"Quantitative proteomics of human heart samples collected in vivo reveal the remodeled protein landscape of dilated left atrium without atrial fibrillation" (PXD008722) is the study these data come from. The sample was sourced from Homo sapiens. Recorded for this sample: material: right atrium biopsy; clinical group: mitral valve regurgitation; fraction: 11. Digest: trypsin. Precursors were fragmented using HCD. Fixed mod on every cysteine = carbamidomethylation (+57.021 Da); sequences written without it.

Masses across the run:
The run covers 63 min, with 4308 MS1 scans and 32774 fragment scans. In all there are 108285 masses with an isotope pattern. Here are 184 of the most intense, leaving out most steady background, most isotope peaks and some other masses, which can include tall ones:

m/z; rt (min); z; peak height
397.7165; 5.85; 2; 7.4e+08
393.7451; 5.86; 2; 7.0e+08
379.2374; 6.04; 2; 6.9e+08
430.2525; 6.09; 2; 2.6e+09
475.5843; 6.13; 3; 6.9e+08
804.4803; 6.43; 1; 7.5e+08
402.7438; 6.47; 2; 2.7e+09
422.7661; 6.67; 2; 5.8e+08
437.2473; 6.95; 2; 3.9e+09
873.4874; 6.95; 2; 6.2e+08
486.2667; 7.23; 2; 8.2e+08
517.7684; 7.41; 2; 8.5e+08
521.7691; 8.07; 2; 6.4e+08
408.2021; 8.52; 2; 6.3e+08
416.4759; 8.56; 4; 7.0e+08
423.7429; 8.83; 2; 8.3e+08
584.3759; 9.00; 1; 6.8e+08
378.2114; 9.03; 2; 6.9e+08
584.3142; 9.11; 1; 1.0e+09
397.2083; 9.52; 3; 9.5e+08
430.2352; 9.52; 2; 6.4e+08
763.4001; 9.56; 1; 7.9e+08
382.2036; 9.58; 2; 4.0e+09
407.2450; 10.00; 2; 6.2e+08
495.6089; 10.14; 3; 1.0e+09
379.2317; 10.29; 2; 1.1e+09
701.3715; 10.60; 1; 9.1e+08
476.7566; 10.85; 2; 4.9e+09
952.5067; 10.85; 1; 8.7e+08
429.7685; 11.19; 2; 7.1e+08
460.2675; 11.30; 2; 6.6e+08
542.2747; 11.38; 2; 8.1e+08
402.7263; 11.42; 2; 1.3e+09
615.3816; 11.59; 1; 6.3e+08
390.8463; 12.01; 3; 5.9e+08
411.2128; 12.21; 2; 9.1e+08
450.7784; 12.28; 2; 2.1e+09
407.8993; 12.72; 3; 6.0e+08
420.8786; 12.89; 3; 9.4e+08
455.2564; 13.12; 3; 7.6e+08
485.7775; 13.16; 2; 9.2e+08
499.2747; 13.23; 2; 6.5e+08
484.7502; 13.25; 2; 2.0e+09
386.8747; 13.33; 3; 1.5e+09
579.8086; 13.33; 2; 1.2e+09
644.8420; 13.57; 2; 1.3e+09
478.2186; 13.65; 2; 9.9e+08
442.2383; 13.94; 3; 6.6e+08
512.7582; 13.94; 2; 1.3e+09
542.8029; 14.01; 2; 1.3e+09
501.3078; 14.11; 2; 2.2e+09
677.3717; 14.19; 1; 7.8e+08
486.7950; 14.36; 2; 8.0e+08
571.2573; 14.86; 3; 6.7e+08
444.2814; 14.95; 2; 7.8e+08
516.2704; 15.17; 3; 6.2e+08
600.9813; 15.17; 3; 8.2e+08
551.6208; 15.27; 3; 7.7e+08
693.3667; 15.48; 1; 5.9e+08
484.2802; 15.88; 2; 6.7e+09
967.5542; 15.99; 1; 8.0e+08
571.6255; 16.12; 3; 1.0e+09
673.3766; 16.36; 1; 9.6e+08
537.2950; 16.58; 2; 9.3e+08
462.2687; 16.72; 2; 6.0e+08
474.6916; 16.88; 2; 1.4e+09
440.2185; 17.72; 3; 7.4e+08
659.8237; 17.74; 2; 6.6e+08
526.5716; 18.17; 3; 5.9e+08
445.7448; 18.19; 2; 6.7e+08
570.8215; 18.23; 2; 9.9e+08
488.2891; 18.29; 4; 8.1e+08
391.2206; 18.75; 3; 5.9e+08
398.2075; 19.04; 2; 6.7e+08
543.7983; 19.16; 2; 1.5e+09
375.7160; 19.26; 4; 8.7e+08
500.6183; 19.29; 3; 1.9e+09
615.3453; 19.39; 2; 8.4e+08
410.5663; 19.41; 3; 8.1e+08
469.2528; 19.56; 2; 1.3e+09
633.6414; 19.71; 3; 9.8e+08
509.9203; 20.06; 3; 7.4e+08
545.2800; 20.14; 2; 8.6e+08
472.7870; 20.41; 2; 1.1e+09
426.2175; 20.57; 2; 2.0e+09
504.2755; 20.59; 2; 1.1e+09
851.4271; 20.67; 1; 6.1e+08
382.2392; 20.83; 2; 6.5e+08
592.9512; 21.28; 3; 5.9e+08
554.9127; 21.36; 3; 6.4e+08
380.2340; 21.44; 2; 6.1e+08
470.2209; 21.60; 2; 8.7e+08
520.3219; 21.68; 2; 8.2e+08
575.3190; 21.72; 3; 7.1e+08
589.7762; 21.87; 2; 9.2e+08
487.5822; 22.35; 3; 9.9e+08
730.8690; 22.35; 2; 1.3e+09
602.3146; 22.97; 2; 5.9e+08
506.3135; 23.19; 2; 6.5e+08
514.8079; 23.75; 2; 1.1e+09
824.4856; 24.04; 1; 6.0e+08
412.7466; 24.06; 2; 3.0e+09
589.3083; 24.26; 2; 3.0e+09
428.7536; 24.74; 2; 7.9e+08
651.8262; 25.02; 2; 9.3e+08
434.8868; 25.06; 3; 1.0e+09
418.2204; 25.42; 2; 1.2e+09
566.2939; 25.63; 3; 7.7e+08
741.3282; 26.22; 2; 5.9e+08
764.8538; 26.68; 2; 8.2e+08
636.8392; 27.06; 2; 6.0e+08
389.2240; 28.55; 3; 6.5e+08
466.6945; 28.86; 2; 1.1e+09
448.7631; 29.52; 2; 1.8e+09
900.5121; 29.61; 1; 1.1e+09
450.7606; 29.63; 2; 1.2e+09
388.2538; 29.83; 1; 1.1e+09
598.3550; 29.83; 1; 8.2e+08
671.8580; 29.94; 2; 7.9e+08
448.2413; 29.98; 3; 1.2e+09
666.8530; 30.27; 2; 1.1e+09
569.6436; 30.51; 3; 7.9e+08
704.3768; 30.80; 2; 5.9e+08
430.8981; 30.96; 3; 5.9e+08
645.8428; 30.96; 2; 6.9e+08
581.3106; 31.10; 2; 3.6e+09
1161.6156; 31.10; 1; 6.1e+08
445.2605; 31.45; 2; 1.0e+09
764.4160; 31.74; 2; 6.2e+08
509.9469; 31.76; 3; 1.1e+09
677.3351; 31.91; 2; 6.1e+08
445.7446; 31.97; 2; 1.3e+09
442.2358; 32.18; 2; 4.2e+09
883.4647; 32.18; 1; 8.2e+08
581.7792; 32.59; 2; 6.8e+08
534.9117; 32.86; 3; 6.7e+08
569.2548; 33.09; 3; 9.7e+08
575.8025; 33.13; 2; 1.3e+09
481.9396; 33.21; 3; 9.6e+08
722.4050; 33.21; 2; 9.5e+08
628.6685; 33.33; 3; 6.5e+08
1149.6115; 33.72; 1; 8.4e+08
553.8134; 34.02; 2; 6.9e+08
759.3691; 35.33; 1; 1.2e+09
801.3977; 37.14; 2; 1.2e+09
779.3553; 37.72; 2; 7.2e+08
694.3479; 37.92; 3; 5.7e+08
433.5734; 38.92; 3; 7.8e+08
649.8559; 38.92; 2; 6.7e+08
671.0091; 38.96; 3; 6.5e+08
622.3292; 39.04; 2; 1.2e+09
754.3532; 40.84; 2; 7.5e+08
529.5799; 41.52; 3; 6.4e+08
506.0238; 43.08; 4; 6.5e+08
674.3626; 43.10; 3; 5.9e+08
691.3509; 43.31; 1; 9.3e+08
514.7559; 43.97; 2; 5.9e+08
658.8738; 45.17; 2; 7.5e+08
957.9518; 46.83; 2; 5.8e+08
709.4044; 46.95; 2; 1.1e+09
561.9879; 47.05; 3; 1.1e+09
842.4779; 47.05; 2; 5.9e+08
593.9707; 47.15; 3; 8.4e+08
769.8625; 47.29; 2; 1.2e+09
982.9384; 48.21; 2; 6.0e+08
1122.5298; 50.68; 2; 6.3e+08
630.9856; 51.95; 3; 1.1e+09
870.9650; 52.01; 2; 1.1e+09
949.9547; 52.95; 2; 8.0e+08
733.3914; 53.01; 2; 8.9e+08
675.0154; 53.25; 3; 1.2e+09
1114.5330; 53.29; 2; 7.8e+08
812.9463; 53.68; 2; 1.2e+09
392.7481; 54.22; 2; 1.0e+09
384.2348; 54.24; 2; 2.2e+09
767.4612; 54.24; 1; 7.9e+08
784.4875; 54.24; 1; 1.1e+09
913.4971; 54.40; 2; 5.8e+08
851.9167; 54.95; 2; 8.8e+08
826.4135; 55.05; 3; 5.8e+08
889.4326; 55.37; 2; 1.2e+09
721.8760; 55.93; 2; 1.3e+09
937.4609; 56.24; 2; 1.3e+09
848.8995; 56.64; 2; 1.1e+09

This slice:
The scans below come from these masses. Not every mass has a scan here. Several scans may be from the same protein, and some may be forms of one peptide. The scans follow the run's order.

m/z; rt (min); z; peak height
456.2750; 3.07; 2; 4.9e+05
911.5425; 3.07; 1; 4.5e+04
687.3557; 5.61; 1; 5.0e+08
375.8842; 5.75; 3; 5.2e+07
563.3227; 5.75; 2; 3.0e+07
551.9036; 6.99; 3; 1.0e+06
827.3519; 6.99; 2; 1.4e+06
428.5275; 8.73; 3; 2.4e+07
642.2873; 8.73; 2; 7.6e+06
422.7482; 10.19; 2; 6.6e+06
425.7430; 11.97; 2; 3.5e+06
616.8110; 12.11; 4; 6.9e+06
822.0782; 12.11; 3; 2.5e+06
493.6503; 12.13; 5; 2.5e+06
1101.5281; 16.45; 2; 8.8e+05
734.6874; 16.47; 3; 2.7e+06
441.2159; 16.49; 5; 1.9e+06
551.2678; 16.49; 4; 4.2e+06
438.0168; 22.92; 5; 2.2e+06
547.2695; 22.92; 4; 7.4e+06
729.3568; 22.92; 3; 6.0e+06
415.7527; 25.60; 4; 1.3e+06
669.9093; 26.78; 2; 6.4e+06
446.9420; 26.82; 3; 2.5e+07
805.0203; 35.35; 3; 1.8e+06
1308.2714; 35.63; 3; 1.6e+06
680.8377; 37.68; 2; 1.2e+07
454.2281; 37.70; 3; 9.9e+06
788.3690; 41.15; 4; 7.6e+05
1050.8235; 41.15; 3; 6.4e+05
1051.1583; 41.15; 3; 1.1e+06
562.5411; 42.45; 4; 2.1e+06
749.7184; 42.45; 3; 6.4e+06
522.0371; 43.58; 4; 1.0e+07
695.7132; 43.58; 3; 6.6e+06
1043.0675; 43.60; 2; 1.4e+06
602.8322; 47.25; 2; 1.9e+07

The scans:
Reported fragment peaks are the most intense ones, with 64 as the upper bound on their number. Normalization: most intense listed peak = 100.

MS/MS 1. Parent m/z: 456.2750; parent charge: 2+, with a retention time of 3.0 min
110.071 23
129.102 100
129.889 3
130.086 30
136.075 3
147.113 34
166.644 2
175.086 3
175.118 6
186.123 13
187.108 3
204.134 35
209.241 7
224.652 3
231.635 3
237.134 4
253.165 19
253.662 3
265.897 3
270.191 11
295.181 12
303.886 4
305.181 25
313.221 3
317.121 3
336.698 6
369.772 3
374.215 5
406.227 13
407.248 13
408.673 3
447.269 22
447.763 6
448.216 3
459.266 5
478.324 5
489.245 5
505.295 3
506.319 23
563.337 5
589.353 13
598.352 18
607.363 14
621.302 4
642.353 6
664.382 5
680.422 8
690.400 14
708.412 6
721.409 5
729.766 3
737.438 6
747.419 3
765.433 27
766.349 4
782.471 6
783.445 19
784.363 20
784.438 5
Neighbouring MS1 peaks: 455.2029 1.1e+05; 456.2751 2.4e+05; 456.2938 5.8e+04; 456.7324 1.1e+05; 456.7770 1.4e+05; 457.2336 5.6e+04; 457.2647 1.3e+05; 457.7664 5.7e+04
Peaks accounted for:
y1 147.113
y2 204.134
y3 305.181
y4 406.227
y5 505.295
y6 642.353
b2 270.191
b3 407.248
b4 506.319
b4++ 253.662
b5 607.363
b6 708.412
b7 765.433
y1-H2O 129.102
y1-NH3 130.086
y2-H2O 186.123
y2-NH3 187.108
b2-NH3 253.165
b5-H2O 589.353
b5-H2O++ 295.181
b6-H2O 690.400
b7-H2O 747.419
b7-H2O++ 374.215
a4 478.324
a6 680.422
a7 737.438
precursor-H2O++ 447.269
precursor-NH3++ 447.763
int. HV 237.134
immonium H 110.071
Candidates, best first:
1. LRHVTTGK - 99%
Protein: Ryanodine receptor 2 (RYR2, Q92736)

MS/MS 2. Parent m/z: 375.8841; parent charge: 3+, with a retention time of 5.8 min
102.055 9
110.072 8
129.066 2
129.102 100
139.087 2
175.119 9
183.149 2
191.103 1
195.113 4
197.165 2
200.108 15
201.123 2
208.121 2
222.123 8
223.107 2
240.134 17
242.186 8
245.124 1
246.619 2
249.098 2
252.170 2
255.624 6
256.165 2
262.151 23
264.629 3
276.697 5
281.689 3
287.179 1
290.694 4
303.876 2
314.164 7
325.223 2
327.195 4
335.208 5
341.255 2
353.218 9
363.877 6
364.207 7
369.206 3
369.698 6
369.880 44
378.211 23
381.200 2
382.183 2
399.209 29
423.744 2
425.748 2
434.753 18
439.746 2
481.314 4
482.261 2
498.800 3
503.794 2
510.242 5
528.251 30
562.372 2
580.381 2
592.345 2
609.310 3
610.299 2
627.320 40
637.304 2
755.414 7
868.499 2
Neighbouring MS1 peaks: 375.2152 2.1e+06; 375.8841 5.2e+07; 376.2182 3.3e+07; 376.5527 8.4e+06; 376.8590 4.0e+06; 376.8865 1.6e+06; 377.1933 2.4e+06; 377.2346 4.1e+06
Peaks accounted for:
y1 175.119
y2 262.151
y3 399.209
y3++ 200.108
y4 528.251
y4++ 264.629
y5 627.320
y5++ 314.164
y6 755.414
y6++ 378.211
y7 868.499
y7++ 434.753
y8++ 498.800
y2-NH3 245.124
y3-H2O 381.200
y3-NH3 382.183
y3-H2O++ 191.103
y4-H2O 510.242
y4-H2O++ 255.624
y5-H2O 609.310
y5-NH3 610.299
y6-H2O++ 369.206
y6-NH3++ 369.698
y7-H2O++ 425.748
b2-H2O 240.134
b3-H2O 353.218
b4-H2O 481.314
b5-H2O 580.381
b5-H2O++ 290.694
b7-H2O++ 423.744
a1 102.055
precursor-H2O+++ 369.880
int. KL 242.186
int. LKV 341.255
immonium H 110.072
Candidates, best first:
1. EKLKVEHSR - 99%
Protein: Ryanodine receptor 2 (RYR2, Q92736)

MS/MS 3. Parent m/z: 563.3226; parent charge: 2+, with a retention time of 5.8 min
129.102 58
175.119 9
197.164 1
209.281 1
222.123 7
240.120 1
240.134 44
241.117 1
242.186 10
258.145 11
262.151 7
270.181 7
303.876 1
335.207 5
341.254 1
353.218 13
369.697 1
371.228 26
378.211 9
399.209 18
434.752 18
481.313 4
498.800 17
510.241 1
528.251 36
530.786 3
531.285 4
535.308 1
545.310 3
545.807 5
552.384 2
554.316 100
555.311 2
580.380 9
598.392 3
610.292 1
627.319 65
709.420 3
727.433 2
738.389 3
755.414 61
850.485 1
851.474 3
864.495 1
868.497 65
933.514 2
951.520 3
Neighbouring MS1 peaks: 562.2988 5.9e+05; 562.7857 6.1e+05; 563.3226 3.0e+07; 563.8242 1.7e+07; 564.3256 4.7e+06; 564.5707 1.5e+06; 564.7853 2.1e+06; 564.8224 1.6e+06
The same neutral mass as scan 2, at another charge and at about the same time. The peaks in common include that scan's y3, y4, y5, y6, y6++, y7, y7++ and y8++.
Peaks accounted for:
y1 175.119
y2 262.151
y3 399.209
y4 528.251
y5 627.319
y6 755.414
y6++ 378.211
y7 868.497
y7++ 434.752
y8++ 498.800
b2 258.145
b3 371.228
b5 598.392
b6 727.433
b7 864.495
b8 951.520
y4-H2O 510.241
y5-NH3 610.292
y6-NH3 738.389
y6-NH3++ 369.697
y7-H2O 850.485
y7-NH3 851.474
b2-H2O 240.134
b2-NH3 241.117
b3-H2O 353.218
b4-H2O 481.313
b5-H2O 580.380
b6-H2O 709.420
b8-H2O 933.514
precursor-H2O++ 554.316
int. KL 242.186
int. LKV 341.254
Candidates, best first:
1. EKLKVEHSR - 99%
Protein: Ryanodine receptor 2 (RYR2, Q92736)

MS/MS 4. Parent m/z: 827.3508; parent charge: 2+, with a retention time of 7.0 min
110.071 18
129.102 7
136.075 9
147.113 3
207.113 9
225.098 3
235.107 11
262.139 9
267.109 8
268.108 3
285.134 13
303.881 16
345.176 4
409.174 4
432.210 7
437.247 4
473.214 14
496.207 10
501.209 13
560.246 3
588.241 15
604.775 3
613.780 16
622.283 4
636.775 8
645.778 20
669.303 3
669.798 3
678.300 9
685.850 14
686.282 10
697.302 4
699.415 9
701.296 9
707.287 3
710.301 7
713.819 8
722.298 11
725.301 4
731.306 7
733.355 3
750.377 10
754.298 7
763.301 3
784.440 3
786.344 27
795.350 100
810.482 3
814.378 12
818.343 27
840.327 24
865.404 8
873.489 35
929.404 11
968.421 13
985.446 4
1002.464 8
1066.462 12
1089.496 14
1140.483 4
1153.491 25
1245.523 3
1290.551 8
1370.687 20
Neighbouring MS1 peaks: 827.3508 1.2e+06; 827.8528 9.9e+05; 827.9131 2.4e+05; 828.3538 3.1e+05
Peaks accounted for:
y1 147.113
y2 262.139
y3 409.174
y4 496.207
y5 686.282
y6 814.378
y7 929.404
y8 1066.462
y9 1153.491
y10 1290.551
y10++ 645.778
y11++ 710.301
b2 235.107
b4 501.209
b5 588.241
b6 725.301
b7 840.327
b8 968.421
b10 1245.523
b12++ 754.298
y1-H2O 129.102
y3-CH4SO 345.176
y4-CH4SO 432.210
y5-CH4SO 622.283
y6-CH4SO 750.377
y7-CH4SO 865.404
y8-CH4SO 1002.464
y9-CH4SO 1089.496
y10-CH4SO++ 613.780
y10-H2O++ 636.775
y11-CH4SO++ 678.300
y11-H2O++ 701.296
b6-H2O 707.287
b9-H2O 1140.483
a2 207.113
a4 473.214
a5 560.246
a6 697.302
precursor-CH4SO++ 795.350
precursor-H2O++ 818.343
int. HS 225.098
int. EH 267.109
immonium H 110.071
immonium Y 136.075
Candidates, best first:
1. YAEHSHDKW[Trp->Kynurenin]SM[Oxidation]DK - 90%
Protein: Ryanodine receptor 2 (RYR2, Q92736)

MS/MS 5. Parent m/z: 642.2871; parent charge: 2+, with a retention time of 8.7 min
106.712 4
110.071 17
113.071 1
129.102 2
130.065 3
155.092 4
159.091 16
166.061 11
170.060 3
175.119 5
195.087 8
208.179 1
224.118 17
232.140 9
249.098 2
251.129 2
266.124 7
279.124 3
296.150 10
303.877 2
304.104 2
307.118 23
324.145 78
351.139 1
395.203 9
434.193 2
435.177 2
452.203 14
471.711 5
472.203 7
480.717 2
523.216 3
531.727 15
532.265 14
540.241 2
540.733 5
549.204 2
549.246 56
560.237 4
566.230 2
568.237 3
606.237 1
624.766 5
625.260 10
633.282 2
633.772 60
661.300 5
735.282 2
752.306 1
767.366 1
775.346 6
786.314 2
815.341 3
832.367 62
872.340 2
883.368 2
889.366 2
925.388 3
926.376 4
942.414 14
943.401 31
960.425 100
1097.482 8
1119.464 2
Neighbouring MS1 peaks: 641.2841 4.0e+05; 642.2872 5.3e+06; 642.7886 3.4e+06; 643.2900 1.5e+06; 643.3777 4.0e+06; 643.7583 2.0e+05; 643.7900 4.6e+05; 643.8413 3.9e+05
Peaks accounted for:
y1 175.119
y2 232.140
y3 395.203
y4 532.265
y5 661.300
y6 775.346
y7 832.367
y8 960.425
y8++ 480.717
y9 1097.482
y9++ 549.246
b2 324.145
b3 452.203
b6 752.306
b7 889.366
y7-NH3 815.341
y8-H2O 942.414
y8-NH3 943.401
y8-H2O++ 471.711
y8-NH3++ 472.203
y9-H2O++ 540.241
y9-NH3++ 540.733
b3-H2O 434.193
b3-NH3 435.177
b5-NH3 606.237
b6-NH3 735.282
b7-NH3 872.340
a2 296.150
precursor-H2O++ 633.282
precursor-NH3++ 633.772
int. HQ 266.124
immonium H 110.071
immonium W 159.091
Candidates, best first:
1. WHQGNEHYGR - 99%
Protein: Ryanodine receptor 2 (RYR2, Q92736)

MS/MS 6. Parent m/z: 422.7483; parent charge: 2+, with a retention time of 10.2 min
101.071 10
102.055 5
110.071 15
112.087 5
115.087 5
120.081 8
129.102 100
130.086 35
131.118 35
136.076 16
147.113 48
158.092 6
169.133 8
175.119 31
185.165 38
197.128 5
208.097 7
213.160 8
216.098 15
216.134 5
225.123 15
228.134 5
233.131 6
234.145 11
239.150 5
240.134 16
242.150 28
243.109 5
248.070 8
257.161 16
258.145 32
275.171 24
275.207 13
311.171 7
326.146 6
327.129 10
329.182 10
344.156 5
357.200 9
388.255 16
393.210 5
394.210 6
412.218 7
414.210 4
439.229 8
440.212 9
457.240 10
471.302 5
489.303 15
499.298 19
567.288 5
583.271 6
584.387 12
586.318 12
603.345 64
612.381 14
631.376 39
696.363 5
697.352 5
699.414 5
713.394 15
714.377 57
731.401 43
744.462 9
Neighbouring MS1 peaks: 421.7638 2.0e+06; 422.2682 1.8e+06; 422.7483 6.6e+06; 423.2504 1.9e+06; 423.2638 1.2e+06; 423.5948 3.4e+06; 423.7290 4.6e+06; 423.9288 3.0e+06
Peaks accounted for:
y1 147.113
y2 275.171
y3 388.255
y4 489.303
y5 603.345
y6 731.401
b2 242.150
b4 457.240
y1-H2O 129.102
y1-NH3 130.086
y2-H2O 257.161
y2-NH3 258.145
y5-NH3 586.318
y6-H2O 713.394
y6-NH3 714.377
y6-H2O++ 357.200
b2-NH3 225.123
b4-H2O 439.229
b4-NH3 440.212
int. NT 216.098
int. QN 243.109
int. NTL-H2O 311.171
int. QNT-H2O 326.146
int. NTL 329.182
int. QNT 344.156
immonium Q 101.071
Candidates, best first:
1. IQNTLQK - 99%
Protein: Coagulation factor XI (F11, P03951)

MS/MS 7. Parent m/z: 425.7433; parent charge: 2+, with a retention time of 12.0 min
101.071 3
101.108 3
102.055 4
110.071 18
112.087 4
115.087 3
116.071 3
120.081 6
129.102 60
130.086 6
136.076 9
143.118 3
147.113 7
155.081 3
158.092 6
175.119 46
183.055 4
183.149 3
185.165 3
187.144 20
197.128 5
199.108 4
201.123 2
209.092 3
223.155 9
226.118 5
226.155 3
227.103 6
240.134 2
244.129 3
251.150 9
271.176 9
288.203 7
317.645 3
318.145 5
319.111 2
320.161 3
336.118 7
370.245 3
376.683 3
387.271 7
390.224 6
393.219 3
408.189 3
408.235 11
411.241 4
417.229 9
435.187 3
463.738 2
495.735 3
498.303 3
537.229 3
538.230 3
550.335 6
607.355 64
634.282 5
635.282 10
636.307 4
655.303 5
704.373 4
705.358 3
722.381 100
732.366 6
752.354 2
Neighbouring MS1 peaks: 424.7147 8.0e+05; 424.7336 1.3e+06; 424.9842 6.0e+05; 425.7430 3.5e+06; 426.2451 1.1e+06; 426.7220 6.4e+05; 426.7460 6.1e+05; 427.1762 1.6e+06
Peaks accounted for:
y1 175.119
y2 288.203
y3 387.271
y4 550.335
y5 607.355
y6 722.381
b2 244.129
y1-NH3 158.092
y2-NH3 271.176
y3-NH3 370.245
y6-H2O 704.373
y6-NH3 705.358
b2-H2O 226.118
b2-NH3 227.103
a1 101.108
precursor-NH3++ 417.229
int. GYV 320.161
int. DGY 336.118
int. DGYV 435.187
immonium R-NH3 112.087
immonium Y 136.076
Candidates, best first:
1. KDGYVLR - 99%
Protein: Fetuin-B (FETUB, Q9UGM5)

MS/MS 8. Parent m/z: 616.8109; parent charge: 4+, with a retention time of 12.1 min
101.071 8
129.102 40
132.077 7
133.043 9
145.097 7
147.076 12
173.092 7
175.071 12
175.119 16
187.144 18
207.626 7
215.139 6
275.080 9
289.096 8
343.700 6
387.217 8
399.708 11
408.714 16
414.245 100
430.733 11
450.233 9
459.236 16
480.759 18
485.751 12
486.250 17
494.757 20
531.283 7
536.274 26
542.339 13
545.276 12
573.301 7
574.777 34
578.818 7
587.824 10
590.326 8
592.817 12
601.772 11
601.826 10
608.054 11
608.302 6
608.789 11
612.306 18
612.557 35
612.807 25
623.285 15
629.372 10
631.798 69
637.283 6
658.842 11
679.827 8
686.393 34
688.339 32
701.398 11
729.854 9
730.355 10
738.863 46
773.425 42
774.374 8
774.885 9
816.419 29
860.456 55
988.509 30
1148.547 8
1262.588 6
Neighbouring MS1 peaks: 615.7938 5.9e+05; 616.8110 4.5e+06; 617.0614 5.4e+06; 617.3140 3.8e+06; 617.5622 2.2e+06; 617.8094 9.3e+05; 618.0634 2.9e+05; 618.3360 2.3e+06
Peaks accounted for:
y1 175.119
y4 414.245
y4++ 207.626
y5 542.339
y6 629.372
y7 686.393
y7++ 343.700
y8 773.425
y8++ 387.217
y9 860.456
y9++ 430.733
y11 1148.547
y11++ 574.777
y12 1262.588
y12++ 631.798
y13++ 688.339
b2 175.071
b5 573.301
b6 701.398
b7 816.419
b7++ 408.714
b8++ 459.236
b9 988.509
b9++ 494.757
b10++ 545.276
b11++ 601.826
b12++ 658.842
b13++ 738.863
y12-NH3++ 623.285
y13-NH3++ 679.827
b7-H2O++ 399.708
b8-H2O++ 450.233
b9-H2O++ 485.751
b10-H2O++ 536.274
b11-H2O++ 592.817
b13-H2O++ 729.854
a2 147.076
precursor-H2O++++ 612.306
precursor-NH3++++ 612.557
int. TA-CO 145.097
int. TA 173.092
int. TL-CO 187.144
int. TL 215.139
int. NC 275.080
int. CQ 289.096
immonium Q 101.071
immonium C(cam) 133.043
precursor-NH3++++ 13C 612.807
b13-H2O++ 13C 730.355
Candidates, best first:
1. SSLREKDTATLNCQSSGSKPAAR - 99%
Protein: Cell adhesion molecule 3 (CADM3, Q8N126)

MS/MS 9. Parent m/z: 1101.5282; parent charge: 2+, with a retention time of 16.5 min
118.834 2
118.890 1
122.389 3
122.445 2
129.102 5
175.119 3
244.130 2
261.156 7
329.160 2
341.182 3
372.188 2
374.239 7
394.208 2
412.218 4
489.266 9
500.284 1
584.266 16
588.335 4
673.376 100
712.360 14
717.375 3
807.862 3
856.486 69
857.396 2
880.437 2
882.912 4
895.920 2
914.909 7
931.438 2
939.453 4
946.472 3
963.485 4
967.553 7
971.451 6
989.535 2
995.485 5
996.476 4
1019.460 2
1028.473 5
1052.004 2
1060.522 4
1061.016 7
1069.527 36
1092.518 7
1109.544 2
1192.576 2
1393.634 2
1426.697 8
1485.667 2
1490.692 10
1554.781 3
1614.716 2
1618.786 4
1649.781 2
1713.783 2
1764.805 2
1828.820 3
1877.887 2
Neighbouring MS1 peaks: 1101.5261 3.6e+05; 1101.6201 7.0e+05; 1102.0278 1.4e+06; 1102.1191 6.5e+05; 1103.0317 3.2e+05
Peaks accounted for:
y2 261.156
y3 374.239
y4 489.266
y5 588.335
y6 717.375
y7 880.437
y9 1109.544
y11 1393.634
y12 1490.692
y13 1618.786
y15++ 895.920
y16++ 931.438
y17++ 995.485
b3 341.182
b4 412.218
b6 584.266
b7 712.360
b9 946.472
b13 1485.667
b14 1614.716
b14++ 807.862
b15 1713.783
b15++ 857.396
b16 1828.820
b16++ 914.909
b17++ 971.451
b18++ 1028.473
y1-H2O 129.102
y2-NH3 244.130
y10-CH4SO 1192.576
y12-CH4SO 1426.697
y13-CH4SO 1554.781
y17-CH4SO++ 963.485
b4-H2O 394.208
b15-CH4SO 1649.781
b16-CH4SO 1764.805
b17-CH4SO 1877.887
b18-H2O++ 1019.460
precursor-CH4SO++ 1069.527
precursor-H2O++ 1092.518
int. DKAG 372.188
Candidates, best first:
1. PDKAGDKPHM[Oxidation]QTYEVDLNK - 99%
Protein: Succinate dehydrogenase [ubiquinone] iron-sulfur subunit, mitochondrial (SDHB, P21912)

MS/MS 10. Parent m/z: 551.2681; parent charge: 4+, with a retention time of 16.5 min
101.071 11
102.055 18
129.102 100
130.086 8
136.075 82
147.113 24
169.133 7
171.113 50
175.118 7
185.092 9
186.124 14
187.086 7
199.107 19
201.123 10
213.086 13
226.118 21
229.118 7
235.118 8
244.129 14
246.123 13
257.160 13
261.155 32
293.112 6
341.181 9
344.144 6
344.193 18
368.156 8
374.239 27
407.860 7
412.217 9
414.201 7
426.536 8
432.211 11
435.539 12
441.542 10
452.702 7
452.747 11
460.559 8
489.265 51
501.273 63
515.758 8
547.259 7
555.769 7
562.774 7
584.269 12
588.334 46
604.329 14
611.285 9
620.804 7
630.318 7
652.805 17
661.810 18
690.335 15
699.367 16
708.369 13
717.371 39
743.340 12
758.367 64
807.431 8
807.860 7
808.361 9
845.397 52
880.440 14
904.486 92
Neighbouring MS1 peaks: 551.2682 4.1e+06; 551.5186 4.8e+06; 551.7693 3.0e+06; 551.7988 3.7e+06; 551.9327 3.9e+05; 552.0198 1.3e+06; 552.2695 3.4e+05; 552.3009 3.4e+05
Same neutral mass as scan 9, in a different charge state and at about the same time. The peaks in common include that scan's b6, b14++, y2, y3, y4, y5, y6 and y7.
Peaks accounted for:
y1 147.113
y2 261.155
y3 374.239
y4 489.265
y5 588.334
y6 717.371
y7 880.440
b2 213.086
b3 341.181
b4 412.217
b6 584.269
b10++ 547.259
b11++ 611.285
b11+++ 407.860
b12++ 661.810
b12+++ 441.542
b13++ 743.340
b14++ 807.860
y1-H2O 129.102
y1-NH3 130.086
y2-NH3 244.129
y6-H2O 699.367
y7-NH3++ 432.211
b5-H2O++ 226.118
b12-H2O++ 652.805
a2 185.092
int. EV-CO 201.123
int. EV 229.118
int. PH 235.118
int. KAG 257.160
int. YE 293.112
int. EVD 344.144
immonium Q 101.071
immonium E 102.055
immonium Y 136.075
b14++ 13C 808.361
Candidates, best first:
1. PDKAGDKPHM[Oxidation]QTYEVDLNK - 90%
Protein: Succinate dehydrogenase [ubiquinone] iron-sulfur subunit, mitochondrial (SDHB, P21912)

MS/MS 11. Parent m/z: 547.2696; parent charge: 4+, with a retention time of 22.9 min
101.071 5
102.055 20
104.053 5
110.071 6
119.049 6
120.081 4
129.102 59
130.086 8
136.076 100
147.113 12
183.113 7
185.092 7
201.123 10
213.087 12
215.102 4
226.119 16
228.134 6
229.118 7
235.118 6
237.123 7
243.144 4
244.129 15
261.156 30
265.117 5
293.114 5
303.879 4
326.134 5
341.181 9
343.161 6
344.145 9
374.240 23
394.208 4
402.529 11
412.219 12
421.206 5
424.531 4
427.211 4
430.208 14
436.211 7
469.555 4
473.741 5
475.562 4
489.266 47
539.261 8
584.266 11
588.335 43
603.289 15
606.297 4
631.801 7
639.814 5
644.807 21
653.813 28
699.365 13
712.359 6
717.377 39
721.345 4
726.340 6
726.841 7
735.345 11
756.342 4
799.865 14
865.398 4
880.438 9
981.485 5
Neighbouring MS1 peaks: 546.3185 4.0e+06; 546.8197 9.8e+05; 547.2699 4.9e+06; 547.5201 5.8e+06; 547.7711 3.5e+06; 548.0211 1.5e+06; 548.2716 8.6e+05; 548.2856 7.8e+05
Relative to scan 9, the neutral mass is about 15.99 Da lighter. Recurring here: that scan's b6, b7, y2, y3, y4, y5, y6 and y7. Moved by the same mass, divided by the ion's charge: that scan's b14++ to 799.865.
Peaks accounted for:
y1 147.113
y2 261.156
y3 374.240
y4 489.266
y5 588.335
y6 717.377
y7 880.438
y8 981.485
b2 213.087
b3 341.181
b4 412.219
b6 584.266
b7 712.359
b9++ 473.741
b10++ 539.261
b11++ 603.289
b11+++ 402.529
b12++ 653.813
b12+++ 436.211
b13++ 735.345
b14++ 799.865
y1-H2O 129.102
y1-NH3 130.086
y2-H2O 243.144
y2-NH3 244.129
y6-H2O 699.365
b4-H2O 394.208
b5-H2O++ 226.119
b12-H2O++ 644.807
b13-H2O++ 726.340
a2 185.092
int. EV-CO 201.123
int. VD 215.102
int. LN 228.134
int. EV 229.118
int. PH 235.118
int. TY-CO 237.123
int. TY 265.117
int. YE 293.114
int. EVD-H2O 326.134
int. DLN 343.161
int. EVD 344.145
immonium Q 101.071
immonium E 102.055
immonium M 104.053
immonium H 110.071
immonium Y 136.076
b13-H2O++ 13C 726.841
Candidates, best first:
1. PDKAGDKPHMQTYEVDLNK - 99%
Protein: Succinate dehydrogenase [ubiquinone] iron-sulfur subunit, mitochondrial (SDHB, P21912)

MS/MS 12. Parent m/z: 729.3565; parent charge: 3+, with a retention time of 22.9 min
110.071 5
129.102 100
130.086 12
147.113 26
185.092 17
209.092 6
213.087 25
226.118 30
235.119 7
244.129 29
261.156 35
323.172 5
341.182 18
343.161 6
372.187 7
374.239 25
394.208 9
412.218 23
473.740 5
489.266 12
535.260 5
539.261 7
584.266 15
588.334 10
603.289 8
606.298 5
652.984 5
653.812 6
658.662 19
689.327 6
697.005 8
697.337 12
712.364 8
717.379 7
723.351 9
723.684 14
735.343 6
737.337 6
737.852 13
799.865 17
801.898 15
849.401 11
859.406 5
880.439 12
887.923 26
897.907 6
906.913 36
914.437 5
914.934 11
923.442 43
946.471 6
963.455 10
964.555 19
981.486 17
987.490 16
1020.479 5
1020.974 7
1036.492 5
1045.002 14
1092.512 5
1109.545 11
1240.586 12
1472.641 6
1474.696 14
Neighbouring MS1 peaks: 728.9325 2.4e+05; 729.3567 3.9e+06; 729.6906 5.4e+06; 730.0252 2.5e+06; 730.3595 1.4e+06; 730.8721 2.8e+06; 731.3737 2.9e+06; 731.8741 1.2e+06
The same neutral mass as scan 11, in a different charge state and at about the same time. The peaks in common include that scan's y1, y2, y3, y4, y5, y6, y7 and y8.
Peaks accounted for:
y1 147.113
y2 261.156
y3 374.239
y4 489.266
y5 588.334
y6 717.379
y7 880.439
y8 981.486
y9 1109.545
y10 1240.586
y11++ 689.327
y12 1474.696
y12++ 737.852
y13++ 801.898
y14++ 859.406
y15++ 887.923
y16++ 923.442
y17++ 987.490
y17+++ 658.662
y18++ 1045.002
y18+++ 697.005
b2 213.087
b3 341.182
b4 412.218
b6 584.266
b7 712.364
b9 946.471
b9++ 473.740
b10++ 539.261
b11++ 603.289
b12++ 653.812
b13++ 735.343
b14++ 799.865
b15++ 849.401
b16++ 906.913
b17++ 963.455
b18++ 1020.479
y1-H2O 129.102
y1-NH3 130.086
y2-NH3 244.129
y9-NH3 1092.512
y16-H2O++ 914.437
y16-NH3++ 914.934
y18-NH3++ 1036.492
b3-H2O 323.172
b4-H2O 394.208
b5-H2O++ 226.118
b16-H2O++ 897.907
a2 185.092
precursor-H2O+++ 723.351
precursor-NH3+++ 723.684
int. PH 235.119
int. DLN 343.161
int. DKAG 372.187
immonium H 110.071
y18+++ 13C 697.337
b18++ 13C 1020.974
Candidates, best first:
1. PDKAGDKPHMQTYEVDLNK - 99%
Protein: Succinate dehydrogenase [ubiquinone] iron-sulfur subunit, mitochondrial (SDHB, P21912)

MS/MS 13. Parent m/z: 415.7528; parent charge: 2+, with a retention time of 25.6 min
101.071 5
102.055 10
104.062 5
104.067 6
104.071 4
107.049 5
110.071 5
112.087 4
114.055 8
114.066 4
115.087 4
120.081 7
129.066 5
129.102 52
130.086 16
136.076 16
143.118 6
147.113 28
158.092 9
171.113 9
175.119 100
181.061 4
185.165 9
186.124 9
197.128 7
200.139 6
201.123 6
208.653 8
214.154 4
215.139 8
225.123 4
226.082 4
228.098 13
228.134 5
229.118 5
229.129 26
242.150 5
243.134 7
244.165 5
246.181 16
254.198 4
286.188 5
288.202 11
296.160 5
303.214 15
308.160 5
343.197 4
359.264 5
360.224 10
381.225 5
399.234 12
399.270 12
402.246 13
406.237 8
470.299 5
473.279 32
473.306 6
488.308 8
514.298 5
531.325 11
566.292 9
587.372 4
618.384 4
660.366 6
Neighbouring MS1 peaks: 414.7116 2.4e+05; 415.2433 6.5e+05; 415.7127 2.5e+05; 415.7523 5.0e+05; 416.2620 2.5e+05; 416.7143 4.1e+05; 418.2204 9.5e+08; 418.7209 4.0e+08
Peaks accounted for:
y1 147.113
y2 246.181
y3 359.264
y4 488.308
b3 343.197
y1-H2O 129.102
y1-NH3 130.086
y4-H2O 470.299
immonium E 102.055
Candidates, best first:
1. KVDELVK - 45%
2. IQTEVLK - 5%
Protein: Putative MAGE domain-containing protein MAGEA13P (MAGEA13P, A6NCF6), if the peptide is right

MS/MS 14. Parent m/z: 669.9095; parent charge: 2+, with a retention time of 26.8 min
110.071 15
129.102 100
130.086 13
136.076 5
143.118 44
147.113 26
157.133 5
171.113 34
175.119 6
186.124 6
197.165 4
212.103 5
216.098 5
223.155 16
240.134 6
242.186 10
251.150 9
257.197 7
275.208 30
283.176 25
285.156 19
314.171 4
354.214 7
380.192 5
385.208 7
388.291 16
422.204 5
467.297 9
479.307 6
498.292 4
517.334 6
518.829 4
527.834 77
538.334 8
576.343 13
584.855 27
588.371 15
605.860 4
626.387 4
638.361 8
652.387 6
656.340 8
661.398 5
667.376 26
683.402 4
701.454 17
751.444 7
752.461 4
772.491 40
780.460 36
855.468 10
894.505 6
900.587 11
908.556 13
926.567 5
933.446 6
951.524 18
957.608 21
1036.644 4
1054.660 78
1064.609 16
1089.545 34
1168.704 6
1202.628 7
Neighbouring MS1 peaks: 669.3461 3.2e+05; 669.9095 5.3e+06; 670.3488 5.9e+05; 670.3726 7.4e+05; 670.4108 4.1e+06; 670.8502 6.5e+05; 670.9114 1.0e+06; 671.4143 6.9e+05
Peaks accounted for:
y1 147.113
y2 275.208
y3 388.291
y4 517.334
y5 588.371
y6 701.454
y7 772.491
y8 900.587
y9 957.608
y9++ 479.307
y10 1054.660
y10++ 527.834
y11 1168.704
y11++ 584.855
b2 171.113
b3 285.156
b7 638.361
b8 751.444
b10 951.524
b11 1064.609
y1-H2O 129.102
y1-NH3 130.086
y2-H2O 257.197
y10-H2O 1036.644
y10-H2O++ 518.829
y11-NH3++ 576.343
b5-NH3 422.204
a2 143.118
precursor-NH3++ 661.398
int. GK 186.124
int. NP 212.103
int. IK 242.186
int. PGK 283.176
int. IAE 314.171
int. PGKA 354.214
int. AIAE 385.208
int. PGKAI 467.297
int. PGKAIA 538.334
Candidates, best first:
1. GLNPGKAIAEIKK - 99%
Protein: Succinate dehydrogenase [ubiquinone] iron-sulfur subunit, mitochondrial (SDHB, P21912)

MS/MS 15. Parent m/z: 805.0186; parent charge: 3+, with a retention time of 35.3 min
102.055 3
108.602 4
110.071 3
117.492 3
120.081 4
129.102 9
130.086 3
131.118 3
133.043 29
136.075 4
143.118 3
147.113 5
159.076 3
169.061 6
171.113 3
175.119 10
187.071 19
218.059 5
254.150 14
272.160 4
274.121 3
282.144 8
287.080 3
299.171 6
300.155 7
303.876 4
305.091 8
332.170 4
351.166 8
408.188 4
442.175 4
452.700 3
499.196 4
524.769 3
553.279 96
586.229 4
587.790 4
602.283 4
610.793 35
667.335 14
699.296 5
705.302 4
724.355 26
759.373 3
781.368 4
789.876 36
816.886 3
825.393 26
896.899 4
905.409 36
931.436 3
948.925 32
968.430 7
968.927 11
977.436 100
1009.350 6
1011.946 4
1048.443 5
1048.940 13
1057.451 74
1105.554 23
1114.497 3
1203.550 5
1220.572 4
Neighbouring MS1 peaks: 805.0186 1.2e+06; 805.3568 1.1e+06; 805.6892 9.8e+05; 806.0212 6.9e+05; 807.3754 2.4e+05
Peaks accounted for:
y1 175.119
y5++ 332.170
y9++ 524.769
y10 1105.554
y10++ 553.279
y11 1220.572
y11++ 610.793
y12++ 667.335
y13++ 724.355
y14++ 789.876
y15++ 825.393
y16++ 905.409
y17++ 948.925
y18++ 977.436
y19++ 1057.451
y19+++ 705.302
b2 187.071
b3 300.155
y11-NH3 1203.550
y11-NH3++ 602.283
y14-NH3++ 781.368
y15-NH3++ 816.886
y16-NH3++ 896.899
y18-H2O++ 968.430
y18-NH3++ 968.927
y19-H2O++ 1048.443
y19-NH3++ 1048.940
b2-H2O 169.061
b3-H2O 282.144
b4-H2O 442.175
b5-H2O 499.196
b6-H2O 586.229
a1 102.055
a2 159.076
a3 272.160
int. GI-CO 143.118
int. GI 171.113
int. CG 218.059
int. IC 274.121
int. CGS-H2O 287.080
int. CGS 305.091
immonium C(cam) 133.043
Candidates, best first:
1. EGICGSCAMNIN[Deamidated]GGNTLACTRR - 99%
Protein: Succinate dehydrogenase [ubiquinone] iron-sulfur subunit, mitochondrial (SDHB, P21912)

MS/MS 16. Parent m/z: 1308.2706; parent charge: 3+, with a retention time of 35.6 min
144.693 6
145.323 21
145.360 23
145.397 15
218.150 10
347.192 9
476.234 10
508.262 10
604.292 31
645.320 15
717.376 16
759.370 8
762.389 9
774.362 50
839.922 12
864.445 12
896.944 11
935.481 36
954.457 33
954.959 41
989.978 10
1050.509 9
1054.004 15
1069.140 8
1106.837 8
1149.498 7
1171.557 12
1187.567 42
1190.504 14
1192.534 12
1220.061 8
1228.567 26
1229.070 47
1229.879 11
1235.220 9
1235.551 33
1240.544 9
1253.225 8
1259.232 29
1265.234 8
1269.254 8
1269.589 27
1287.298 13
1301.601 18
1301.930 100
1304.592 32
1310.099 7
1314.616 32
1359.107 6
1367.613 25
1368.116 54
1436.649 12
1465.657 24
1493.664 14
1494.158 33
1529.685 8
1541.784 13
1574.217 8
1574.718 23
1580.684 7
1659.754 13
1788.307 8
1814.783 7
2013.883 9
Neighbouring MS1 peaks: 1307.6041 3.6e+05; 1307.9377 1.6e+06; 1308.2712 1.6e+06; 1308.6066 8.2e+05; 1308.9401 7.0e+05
Peaks accounted for:
y2 218.150
y3 347.192
y4 476.234
y6 604.292
y7 717.376
y8 864.445
y9 935.481
y10 1050.509
y11 1187.567
y13 1465.657
y14 1580.684
y16 1814.783
y18 2013.883
y21++ 1190.504
y28++ 1574.217
y33+++ 1269.254
b4 508.262
b5 645.320
b6 774.362
b11 1314.616
b13 1541.784
b14++ 839.922
b15++ 896.944
b16++ 954.457
b17++ 989.978
b18++ 1054.004
b21++ 1228.567
b22++ 1310.099
b23++ 1367.613
b25++ 1493.664
b13-H2O++ 762.389
b21-NH3++ 1220.061
b23-NH3++ 1359.107
precursor-H2O+++ 1301.601
precursor-NH3+++ 1301.930
b16++ 13C 954.959
b21++ 13C 1229.070
y33+++ 13C 1269.589
b23++ 13C 1368.116
b25++ 13C 1494.158
y28++ 13C 1574.718
Candidates, best first:
1. DRVHHEPQLSDKVHNDAQSFDYDHDAFLGAEEAK as its M+2 isotope - 99%
Protein: Calumenin (CALU, O43852)

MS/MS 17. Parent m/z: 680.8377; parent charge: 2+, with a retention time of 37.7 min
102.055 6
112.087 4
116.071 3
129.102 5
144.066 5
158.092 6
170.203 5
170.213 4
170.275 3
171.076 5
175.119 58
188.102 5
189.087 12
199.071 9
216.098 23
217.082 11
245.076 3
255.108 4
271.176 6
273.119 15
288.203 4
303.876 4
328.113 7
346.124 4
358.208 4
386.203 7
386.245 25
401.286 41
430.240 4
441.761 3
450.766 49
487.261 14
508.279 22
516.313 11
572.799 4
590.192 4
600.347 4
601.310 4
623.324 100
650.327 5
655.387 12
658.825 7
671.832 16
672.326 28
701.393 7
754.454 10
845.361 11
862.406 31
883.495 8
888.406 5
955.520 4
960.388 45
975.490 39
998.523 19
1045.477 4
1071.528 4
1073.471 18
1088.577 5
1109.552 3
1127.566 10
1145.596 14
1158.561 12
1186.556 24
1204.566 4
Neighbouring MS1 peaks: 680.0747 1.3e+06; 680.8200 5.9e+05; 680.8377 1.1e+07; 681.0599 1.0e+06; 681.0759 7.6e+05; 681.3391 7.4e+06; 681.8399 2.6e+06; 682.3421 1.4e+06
Peaks accounted for:
y1 175.119
y2 288.203
y3 401.286
y4 516.313
y6++ 386.245
y7++ 450.766
y8++ 508.279
y9++ 572.799
y10++ 623.324
b2 217.082
b3 346.124
b5 590.192
b7 845.361
b8 960.388
b9 1073.471
b10 1186.556
y1-NH3 158.092
y2-NH3 271.176
y5-NH3 655.387
y6-NH3 754.454
y7-NH3 883.495
y7-H2O++ 441.761
y8-NH3 998.523
y9-NH3 1127.566
b2-H2O 199.071
b3-H2O 328.113
a2 189.087
a9 1045.477
a10 1158.561
precursor-H2O++ 671.832
precursor-NH3++ 672.326
int. ED 245.076
immonium E 102.055
immonium R-NH3 112.087
Candidates, best first:
1. DTEDEVRDIIR - 99%
Protein: Ryanodine receptor 2 (RYR2, Q92736)

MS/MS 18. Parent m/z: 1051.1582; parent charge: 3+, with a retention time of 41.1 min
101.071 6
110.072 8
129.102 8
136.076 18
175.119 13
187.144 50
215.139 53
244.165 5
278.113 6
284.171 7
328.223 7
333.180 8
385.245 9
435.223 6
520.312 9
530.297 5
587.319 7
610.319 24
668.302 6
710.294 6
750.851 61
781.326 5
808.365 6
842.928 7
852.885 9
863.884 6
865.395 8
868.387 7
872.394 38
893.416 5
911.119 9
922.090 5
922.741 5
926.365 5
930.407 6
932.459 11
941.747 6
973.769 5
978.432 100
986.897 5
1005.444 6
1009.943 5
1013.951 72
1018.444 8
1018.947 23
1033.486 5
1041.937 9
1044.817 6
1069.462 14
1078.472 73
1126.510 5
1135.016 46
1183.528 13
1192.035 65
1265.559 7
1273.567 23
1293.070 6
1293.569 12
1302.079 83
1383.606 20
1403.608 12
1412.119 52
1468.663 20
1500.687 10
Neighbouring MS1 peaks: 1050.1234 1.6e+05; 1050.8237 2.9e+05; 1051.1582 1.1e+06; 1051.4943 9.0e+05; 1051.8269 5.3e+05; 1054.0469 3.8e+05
Peaks accounted for:
y1 175.119
y14 1500.687
y14++ 750.851
y15++ 808.365
y16++ 872.394
y18++ 978.432
y19++ 1013.951
y20++ 1078.472
y21++ 1135.016
y22++ 1192.035
y23++ 1273.567
y24++ 1302.079
y25++ 1383.606
y26++ 1412.119
y26+++ 941.747
y27++ 1468.663
b2 215.139
b3 328.223
b4 385.245
y16-NH3++ 863.884
y19-NH3++ 1005.444
y20-H2O++ 1069.462
y21-NH3++ 1126.510
y22-NH3++ 1183.528
y24-H2O++ 1293.070
y24-NH3++ 1293.569
y26-NH3++ 1403.608
b5-H2O 530.297
b6-H2O 587.319
a2 187.144
precursor-H2O+++ 1044.817
int. YN 278.113
immonium Q 101.071
immonium H 110.072
immonium Y 136.076
Candidates, best first:
1. TLLGYGYNLEAPDQDHAARAEVCSGTGER as its M+1 isotope - 99%
Protein: Ryanodine receptor 2 (RYR2, Q92736)

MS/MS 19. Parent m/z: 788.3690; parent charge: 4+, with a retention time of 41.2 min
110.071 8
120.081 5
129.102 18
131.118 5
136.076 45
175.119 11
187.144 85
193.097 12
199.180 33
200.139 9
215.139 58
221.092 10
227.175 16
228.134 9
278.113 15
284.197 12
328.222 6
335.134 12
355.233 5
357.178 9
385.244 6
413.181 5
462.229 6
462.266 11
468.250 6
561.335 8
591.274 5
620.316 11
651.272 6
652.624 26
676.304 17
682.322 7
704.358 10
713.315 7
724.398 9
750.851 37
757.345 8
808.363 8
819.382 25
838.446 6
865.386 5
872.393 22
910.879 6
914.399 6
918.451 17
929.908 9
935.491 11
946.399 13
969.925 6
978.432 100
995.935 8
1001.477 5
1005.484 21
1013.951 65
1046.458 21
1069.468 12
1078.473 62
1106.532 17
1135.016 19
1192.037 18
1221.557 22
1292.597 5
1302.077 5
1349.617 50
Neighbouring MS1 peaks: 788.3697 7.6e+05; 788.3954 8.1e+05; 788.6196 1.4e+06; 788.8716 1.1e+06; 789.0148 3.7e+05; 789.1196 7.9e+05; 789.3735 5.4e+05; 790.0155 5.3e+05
Peaks accounted for:
y1 175.119
y4 462.229
y8 865.386
y11 1221.557
y12 1292.597
y13++ 682.322
y14++ 750.851
y15++ 808.363
y16++ 872.393
y17++ 929.908
y18++ 978.432
y18+++ 652.624
y19++ 1013.951
y19+++ 676.304
y20++ 1078.473
y21++ 1135.016
y22++ 1192.037
y24++ 1302.077
b2 215.139
b3 328.222
b4 385.244
y18-NH3++ 969.925
y20-H2O++ 1069.468
a2 187.144
int. GY-CO 193.097
int. NL-CO 200.139
int. GY 221.092
int. NL 228.134
int. YN 278.113
int. GYN 335.134
int. NLE 357.178
immonium H 110.071
immonium Y 136.076
Candidates, best first:
1. TLLGYGYNLEAPDQDHAARAEVCSGTGER - 99%
Protein: Ryanodine receptor 2 (RYR2, Q92736)
Another precursor seems to contribute: ILGADTSVDLEETGR (2+, m/z 788.40): b2 227.175, b3 284.197, b4 355.233, y5 591.274, y6 704.358, y7 819.382, y8 918.451, y9 1005.484, y10 1106.532, y13 1349.617

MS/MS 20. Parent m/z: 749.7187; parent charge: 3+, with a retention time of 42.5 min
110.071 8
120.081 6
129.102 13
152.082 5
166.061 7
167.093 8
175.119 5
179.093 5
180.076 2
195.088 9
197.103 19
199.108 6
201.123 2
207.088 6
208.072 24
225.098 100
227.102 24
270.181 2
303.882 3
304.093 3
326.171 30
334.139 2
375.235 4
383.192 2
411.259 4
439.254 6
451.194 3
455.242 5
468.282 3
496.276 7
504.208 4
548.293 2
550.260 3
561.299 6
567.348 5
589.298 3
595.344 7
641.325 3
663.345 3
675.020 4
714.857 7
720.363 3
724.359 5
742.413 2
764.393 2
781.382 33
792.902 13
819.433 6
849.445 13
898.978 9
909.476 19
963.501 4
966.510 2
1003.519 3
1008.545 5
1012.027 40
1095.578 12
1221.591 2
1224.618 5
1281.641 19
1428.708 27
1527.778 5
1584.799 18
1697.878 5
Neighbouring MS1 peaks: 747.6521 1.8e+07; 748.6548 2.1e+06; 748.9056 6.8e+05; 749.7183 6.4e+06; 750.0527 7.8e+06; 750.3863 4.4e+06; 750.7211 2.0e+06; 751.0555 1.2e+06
Peaks accounted for:
y1 175.119
y3 375.235
y5 561.299
y6 724.359
y7 781.382
y8 909.476
y8++ 455.242
y9 1008.545
y10 1095.578
y10++ 548.293
y11 1224.618
y12 1281.641
y12++ 641.325
y13 1428.708
y13++ 714.857
y14 1527.778
y14++ 764.393
y15 1584.799
y15++ 792.902
y16 1697.878
y16++ 849.445
y17++ 898.978
y18++ 963.501
y19++ 1012.027
y19+++ 675.020
b2 225.098
b4 451.194
b5 550.260
b6 663.345
b7 720.363
b8 819.433
b9 966.510
y19-NH3++ 1003.519
b2-H2O 207.088
b12-H2O 1221.591
a2 197.103
int. PE-CO 199.108
int. VT 201.123
int. PE 227.102
int. VIG 270.181
int. PEV 326.171
int. FGE 334.139
int. PEVI 439.254
int. PEVIG 496.276
int. PEVIGV 595.344
immonium H 110.071
immonium F 120.081
Candidates, best first:
1. SHPEVIGVFGESVKGYGEVTR - 99%
Protein: Mitochondrial import inner membrane translocase subunit Tim21 (TIMM21, Q9BVV7)

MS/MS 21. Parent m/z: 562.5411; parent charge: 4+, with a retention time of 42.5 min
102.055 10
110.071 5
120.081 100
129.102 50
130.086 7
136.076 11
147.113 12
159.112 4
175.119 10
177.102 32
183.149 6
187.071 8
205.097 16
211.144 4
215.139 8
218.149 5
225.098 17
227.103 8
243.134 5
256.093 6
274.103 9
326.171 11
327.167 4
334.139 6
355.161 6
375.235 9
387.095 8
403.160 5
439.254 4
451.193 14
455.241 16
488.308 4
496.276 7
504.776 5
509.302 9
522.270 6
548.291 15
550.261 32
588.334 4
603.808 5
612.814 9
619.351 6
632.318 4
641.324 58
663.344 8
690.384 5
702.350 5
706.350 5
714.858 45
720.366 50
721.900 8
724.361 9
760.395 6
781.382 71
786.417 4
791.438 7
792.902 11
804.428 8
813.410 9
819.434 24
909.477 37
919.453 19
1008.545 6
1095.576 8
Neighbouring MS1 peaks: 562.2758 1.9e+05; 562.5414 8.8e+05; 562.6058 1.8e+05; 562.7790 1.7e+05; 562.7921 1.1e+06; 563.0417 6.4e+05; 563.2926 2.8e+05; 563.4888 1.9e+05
Same neutral mass as scan 20, in a different charge state and at about the same time. The peaks in common include scan 20's y8, y8++, y9, y10, y10++, y12++, y13++ and y15++.
Peaks accounted for:
y1 175.119
y3 375.235
y6 724.361
y7 781.382
y8 909.477
y8++ 455.241
y9 1008.545
y9++ 504.776
y10 1095.576
y10++ 548.291
y11++ 612.814
y12++ 641.324
y13++ 714.858
y15++ 792.902
b2 225.098
b4 451.193
b5 550.261
b6 663.344
b7 720.366
b8 819.434
y6-H2O 706.350
y11-H2O++ 603.808
y12-H2O++ 632.318
b7-H2O 702.350
a5 522.270
a8 791.438
int. FG-CO 177.102
int. GE 187.071
int. FG 205.097
int. PE 227.103
int. GES-H2O 256.093
int. GES 274.103
int. PEV 326.171
int. FGE 334.139
int. PEVI 439.254
int. PEVIG 496.276
immonium E 102.055
immonium H 110.071
immonium F 120.081
immonium Y 136.076
Candidates, best first:
1. SHPEVIGVFGESVKGYGEVTR - 99%
Protein: Mitochondrial import inner membrane translocase subunit Tim21 (TIMM21, Q9BVV7)

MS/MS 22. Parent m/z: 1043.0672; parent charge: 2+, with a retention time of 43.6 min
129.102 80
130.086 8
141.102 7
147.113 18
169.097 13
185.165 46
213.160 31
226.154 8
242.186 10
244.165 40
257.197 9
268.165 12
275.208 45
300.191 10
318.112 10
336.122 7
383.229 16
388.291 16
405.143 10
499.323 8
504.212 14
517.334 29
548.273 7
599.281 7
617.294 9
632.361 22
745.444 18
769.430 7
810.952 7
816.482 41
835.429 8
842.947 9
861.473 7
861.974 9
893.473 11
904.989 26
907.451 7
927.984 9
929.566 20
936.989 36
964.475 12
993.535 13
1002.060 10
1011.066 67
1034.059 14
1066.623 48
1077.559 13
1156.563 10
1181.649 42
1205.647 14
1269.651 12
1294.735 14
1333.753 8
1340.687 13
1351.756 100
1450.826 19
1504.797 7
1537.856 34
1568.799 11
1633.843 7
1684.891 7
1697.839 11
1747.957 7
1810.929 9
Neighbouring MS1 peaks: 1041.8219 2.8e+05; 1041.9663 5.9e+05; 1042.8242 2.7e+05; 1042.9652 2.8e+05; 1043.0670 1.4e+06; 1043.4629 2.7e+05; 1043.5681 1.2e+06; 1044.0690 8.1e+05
Peaks accounted for:
y1 147.113
y2 275.208
y3 388.291
y4 517.334
y5 632.361
y6 745.444
y7 816.482
y8 929.566
y9 1066.623
y10 1181.649
y11 1294.735
y12 1351.756
y13 1450.826
y14 1537.856
y14++ 769.430
y15 1684.891
y15++ 842.947
y16++ 893.473
y17++ 936.989
y18++ 993.535
b2 213.160
b3 300.191
b5 548.273
b11 1156.563
b12 1269.651
b13 1340.687
b15 1568.799
b16 1697.839
b17 1810.929
y1-H2O 129.102
y1-NH3 130.086
y2-H2O 257.197
y4-H2O 499.323
y12-H2O 1333.753
y15-CH4SO++ 810.952
y16-CH4SO++ 861.473
y17-CH4SO++ 904.989
y17-H2O++ 927.984
b4-H2O 383.229
b6-H2O 617.294
b12-CH4SO 1205.647
b15-CH4SO 1504.797
b16-CH4SO 1633.843
a2 185.165
precursor-CH4SO++ 1011.066
precursor-H2O++ 1034.059
int. IK 242.186
int. STM[Oxidation]-H2O 318.112
int. STM[Oxidation] 336.122
y16-CH4SO++ 13C 861.974
Candidates, best first:
1. VISTM[Oxidation]SVGIDHLALDEIKK - 99%
Protein: Glyoxylate reductase/hydroxypyruvate reductase (GRHPR, Q9UBQ7)

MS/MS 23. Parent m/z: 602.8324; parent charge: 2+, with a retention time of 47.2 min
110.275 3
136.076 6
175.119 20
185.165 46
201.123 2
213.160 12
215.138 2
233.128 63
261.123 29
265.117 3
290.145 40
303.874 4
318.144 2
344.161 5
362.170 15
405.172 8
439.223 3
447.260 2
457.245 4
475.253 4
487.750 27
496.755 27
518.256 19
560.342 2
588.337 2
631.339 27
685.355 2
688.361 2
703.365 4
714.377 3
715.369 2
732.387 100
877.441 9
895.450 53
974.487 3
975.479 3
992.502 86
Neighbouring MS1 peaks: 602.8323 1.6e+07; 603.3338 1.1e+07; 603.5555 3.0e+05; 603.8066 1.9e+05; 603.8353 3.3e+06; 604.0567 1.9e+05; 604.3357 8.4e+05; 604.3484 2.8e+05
Peaks accounted for:
y1 175.119
y2 290.145
y3 405.172
y4 518.256
y5 631.339
y6 732.387
y7 895.450
y8 992.502
y8++ 496.755
b2 213.160
y6-H2O 714.377
y7-H2O 877.441
y7-H2O++ 439.223
y8-H2O 974.487
y8-NH3 975.479
y8-H2O++ 487.750
a2 185.165
int. TL 215.138
int. PY-CO 233.128
int. PY 261.123
int. YT 265.117
int. PYT-H2O 344.161
int. PYT 362.170
int. PYTL 475.253
int. PYTLL 588.337
int. PYTLLD 703.365
immonium Y 136.076
Candidates, best first:
1. LVPYTLLDDR - 99%
Protein: Ryanodine receptor 2 (RYR2, Q92736)

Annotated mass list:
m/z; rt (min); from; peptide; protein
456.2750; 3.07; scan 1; LRHVTTGK; RYR2
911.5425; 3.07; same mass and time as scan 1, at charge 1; LRHVTTGK; RYR2
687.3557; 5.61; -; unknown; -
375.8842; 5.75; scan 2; EKLKVEHSR; RYR2
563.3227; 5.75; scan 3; EKLKVEHSR; RYR2
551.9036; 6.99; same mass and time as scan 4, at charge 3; YAEHSHDKW[Trp->Kynurenin]SM[Oxidation]DK; RYR2
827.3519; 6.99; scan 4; YAEHSHDKW[Trp->Kynurenin]SM[Oxidation]DK; RYR2
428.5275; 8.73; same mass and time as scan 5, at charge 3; WHQGNEHYGR; RYR2
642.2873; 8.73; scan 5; WHQGNEHYGR; RYR2
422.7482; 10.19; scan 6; IQNTLQK; F11
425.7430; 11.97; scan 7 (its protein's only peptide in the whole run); KDGYVLR; FETUB (rests on one peptide)
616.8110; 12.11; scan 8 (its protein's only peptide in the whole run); SSLREKDTATLNCQSSGSKPAAR; CADM3 (rests on one peptide)
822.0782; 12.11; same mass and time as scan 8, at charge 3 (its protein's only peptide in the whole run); SSLREKDTATLNCQSSGSKPAAR; CADM3 (rests on one peptide)
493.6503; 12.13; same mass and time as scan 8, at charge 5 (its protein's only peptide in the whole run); SSLREKDTATLNCQSSGSKPAAR; CADM3 (rests on one peptide)
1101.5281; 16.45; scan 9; PDKAGDKPHM[Oxidation]QTYEVDLNK; SDHB
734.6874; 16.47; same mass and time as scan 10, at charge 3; PDKAGDKPHM[Oxidation]QTYEVDLNK; SDHB
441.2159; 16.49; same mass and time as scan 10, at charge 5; PDKAGDKPHM[Oxidation]QTYEVDLNK; SDHB
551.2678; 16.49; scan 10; PDKAGDKPHM[Oxidation]QTYEVDLNK; SDHB
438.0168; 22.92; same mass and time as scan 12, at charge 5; PDKAGDKPHMQTYEVDLNK; SDHB
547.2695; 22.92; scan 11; PDKAGDKPHMQTYEVDLNK; SDHB
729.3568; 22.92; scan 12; PDKAGDKPHMQTYEVDLNK; SDHB
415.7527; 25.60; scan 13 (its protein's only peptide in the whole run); KVDELVK (only a guess); MAGEA13P, if the peptide is right (rests on one peptide)
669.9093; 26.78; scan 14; GLNPGKAIAEIKK; SDHB
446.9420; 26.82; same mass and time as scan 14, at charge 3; GLNPGKAIAEIKK; SDHB
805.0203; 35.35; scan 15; EGICGSCAMNIN[Deamidated]GGNTLACTRR; SDHB
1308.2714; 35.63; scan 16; DRVHHEPQLSDKVHNDAQSFDYDHDAFLGAEEAK as its M+2 isotope; CALU
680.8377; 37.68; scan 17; DTEDEVRDIIR; RYR2
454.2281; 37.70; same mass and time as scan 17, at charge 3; DTEDEVRDIIR; RYR2
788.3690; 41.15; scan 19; TLLGYGYNLEAPDQDHAARAEVCSGTGER; RYR2
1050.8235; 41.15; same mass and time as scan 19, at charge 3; TLLGYGYNLEAPDQDHAARAEVCSGTGER; RYR2
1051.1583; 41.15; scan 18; TLLGYGYNLEAPDQDHAARAEVCSGTGER as its M+1 isotope; RYR2
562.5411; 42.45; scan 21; SHPEVIGVFGESVKGYGEVTR; TIMM21
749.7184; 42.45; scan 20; SHPEVIGVFGESVKGYGEVTR; TIMM21
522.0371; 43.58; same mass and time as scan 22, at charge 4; VISTM[Oxidation]SVGIDHLALDEIKK; GRHPR
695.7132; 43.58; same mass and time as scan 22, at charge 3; VISTM[Oxidation]SVGIDHLALDEIKK; GRHPR
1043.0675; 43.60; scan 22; VISTM[Oxidation]SVGIDHLALDEIKK; GRHPR
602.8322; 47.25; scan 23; LVPYTLLDDR; RYR2

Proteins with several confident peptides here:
- Scans 1, 2, 3, 4, 5, 17, 18, 19 and 23: 7 peptides of Ryanodine receptor 2 (RYR2, Q92736). These scans cover residues 297-304, 830-838, 1032-1041, 1056-1084, 1145-1154, 2724-2736 and 3500-3510 of its 4967 residues.
- Scans 9, 10, 11, 12, 14 and 15: 3 peptides of Succinate dehydrogenase [ubiquinone] iron-sulfur subunit, mitochondrial (SDHB, P21912). These scans cover residues 49-67, 95-116 and 256-268 of its 280 residues.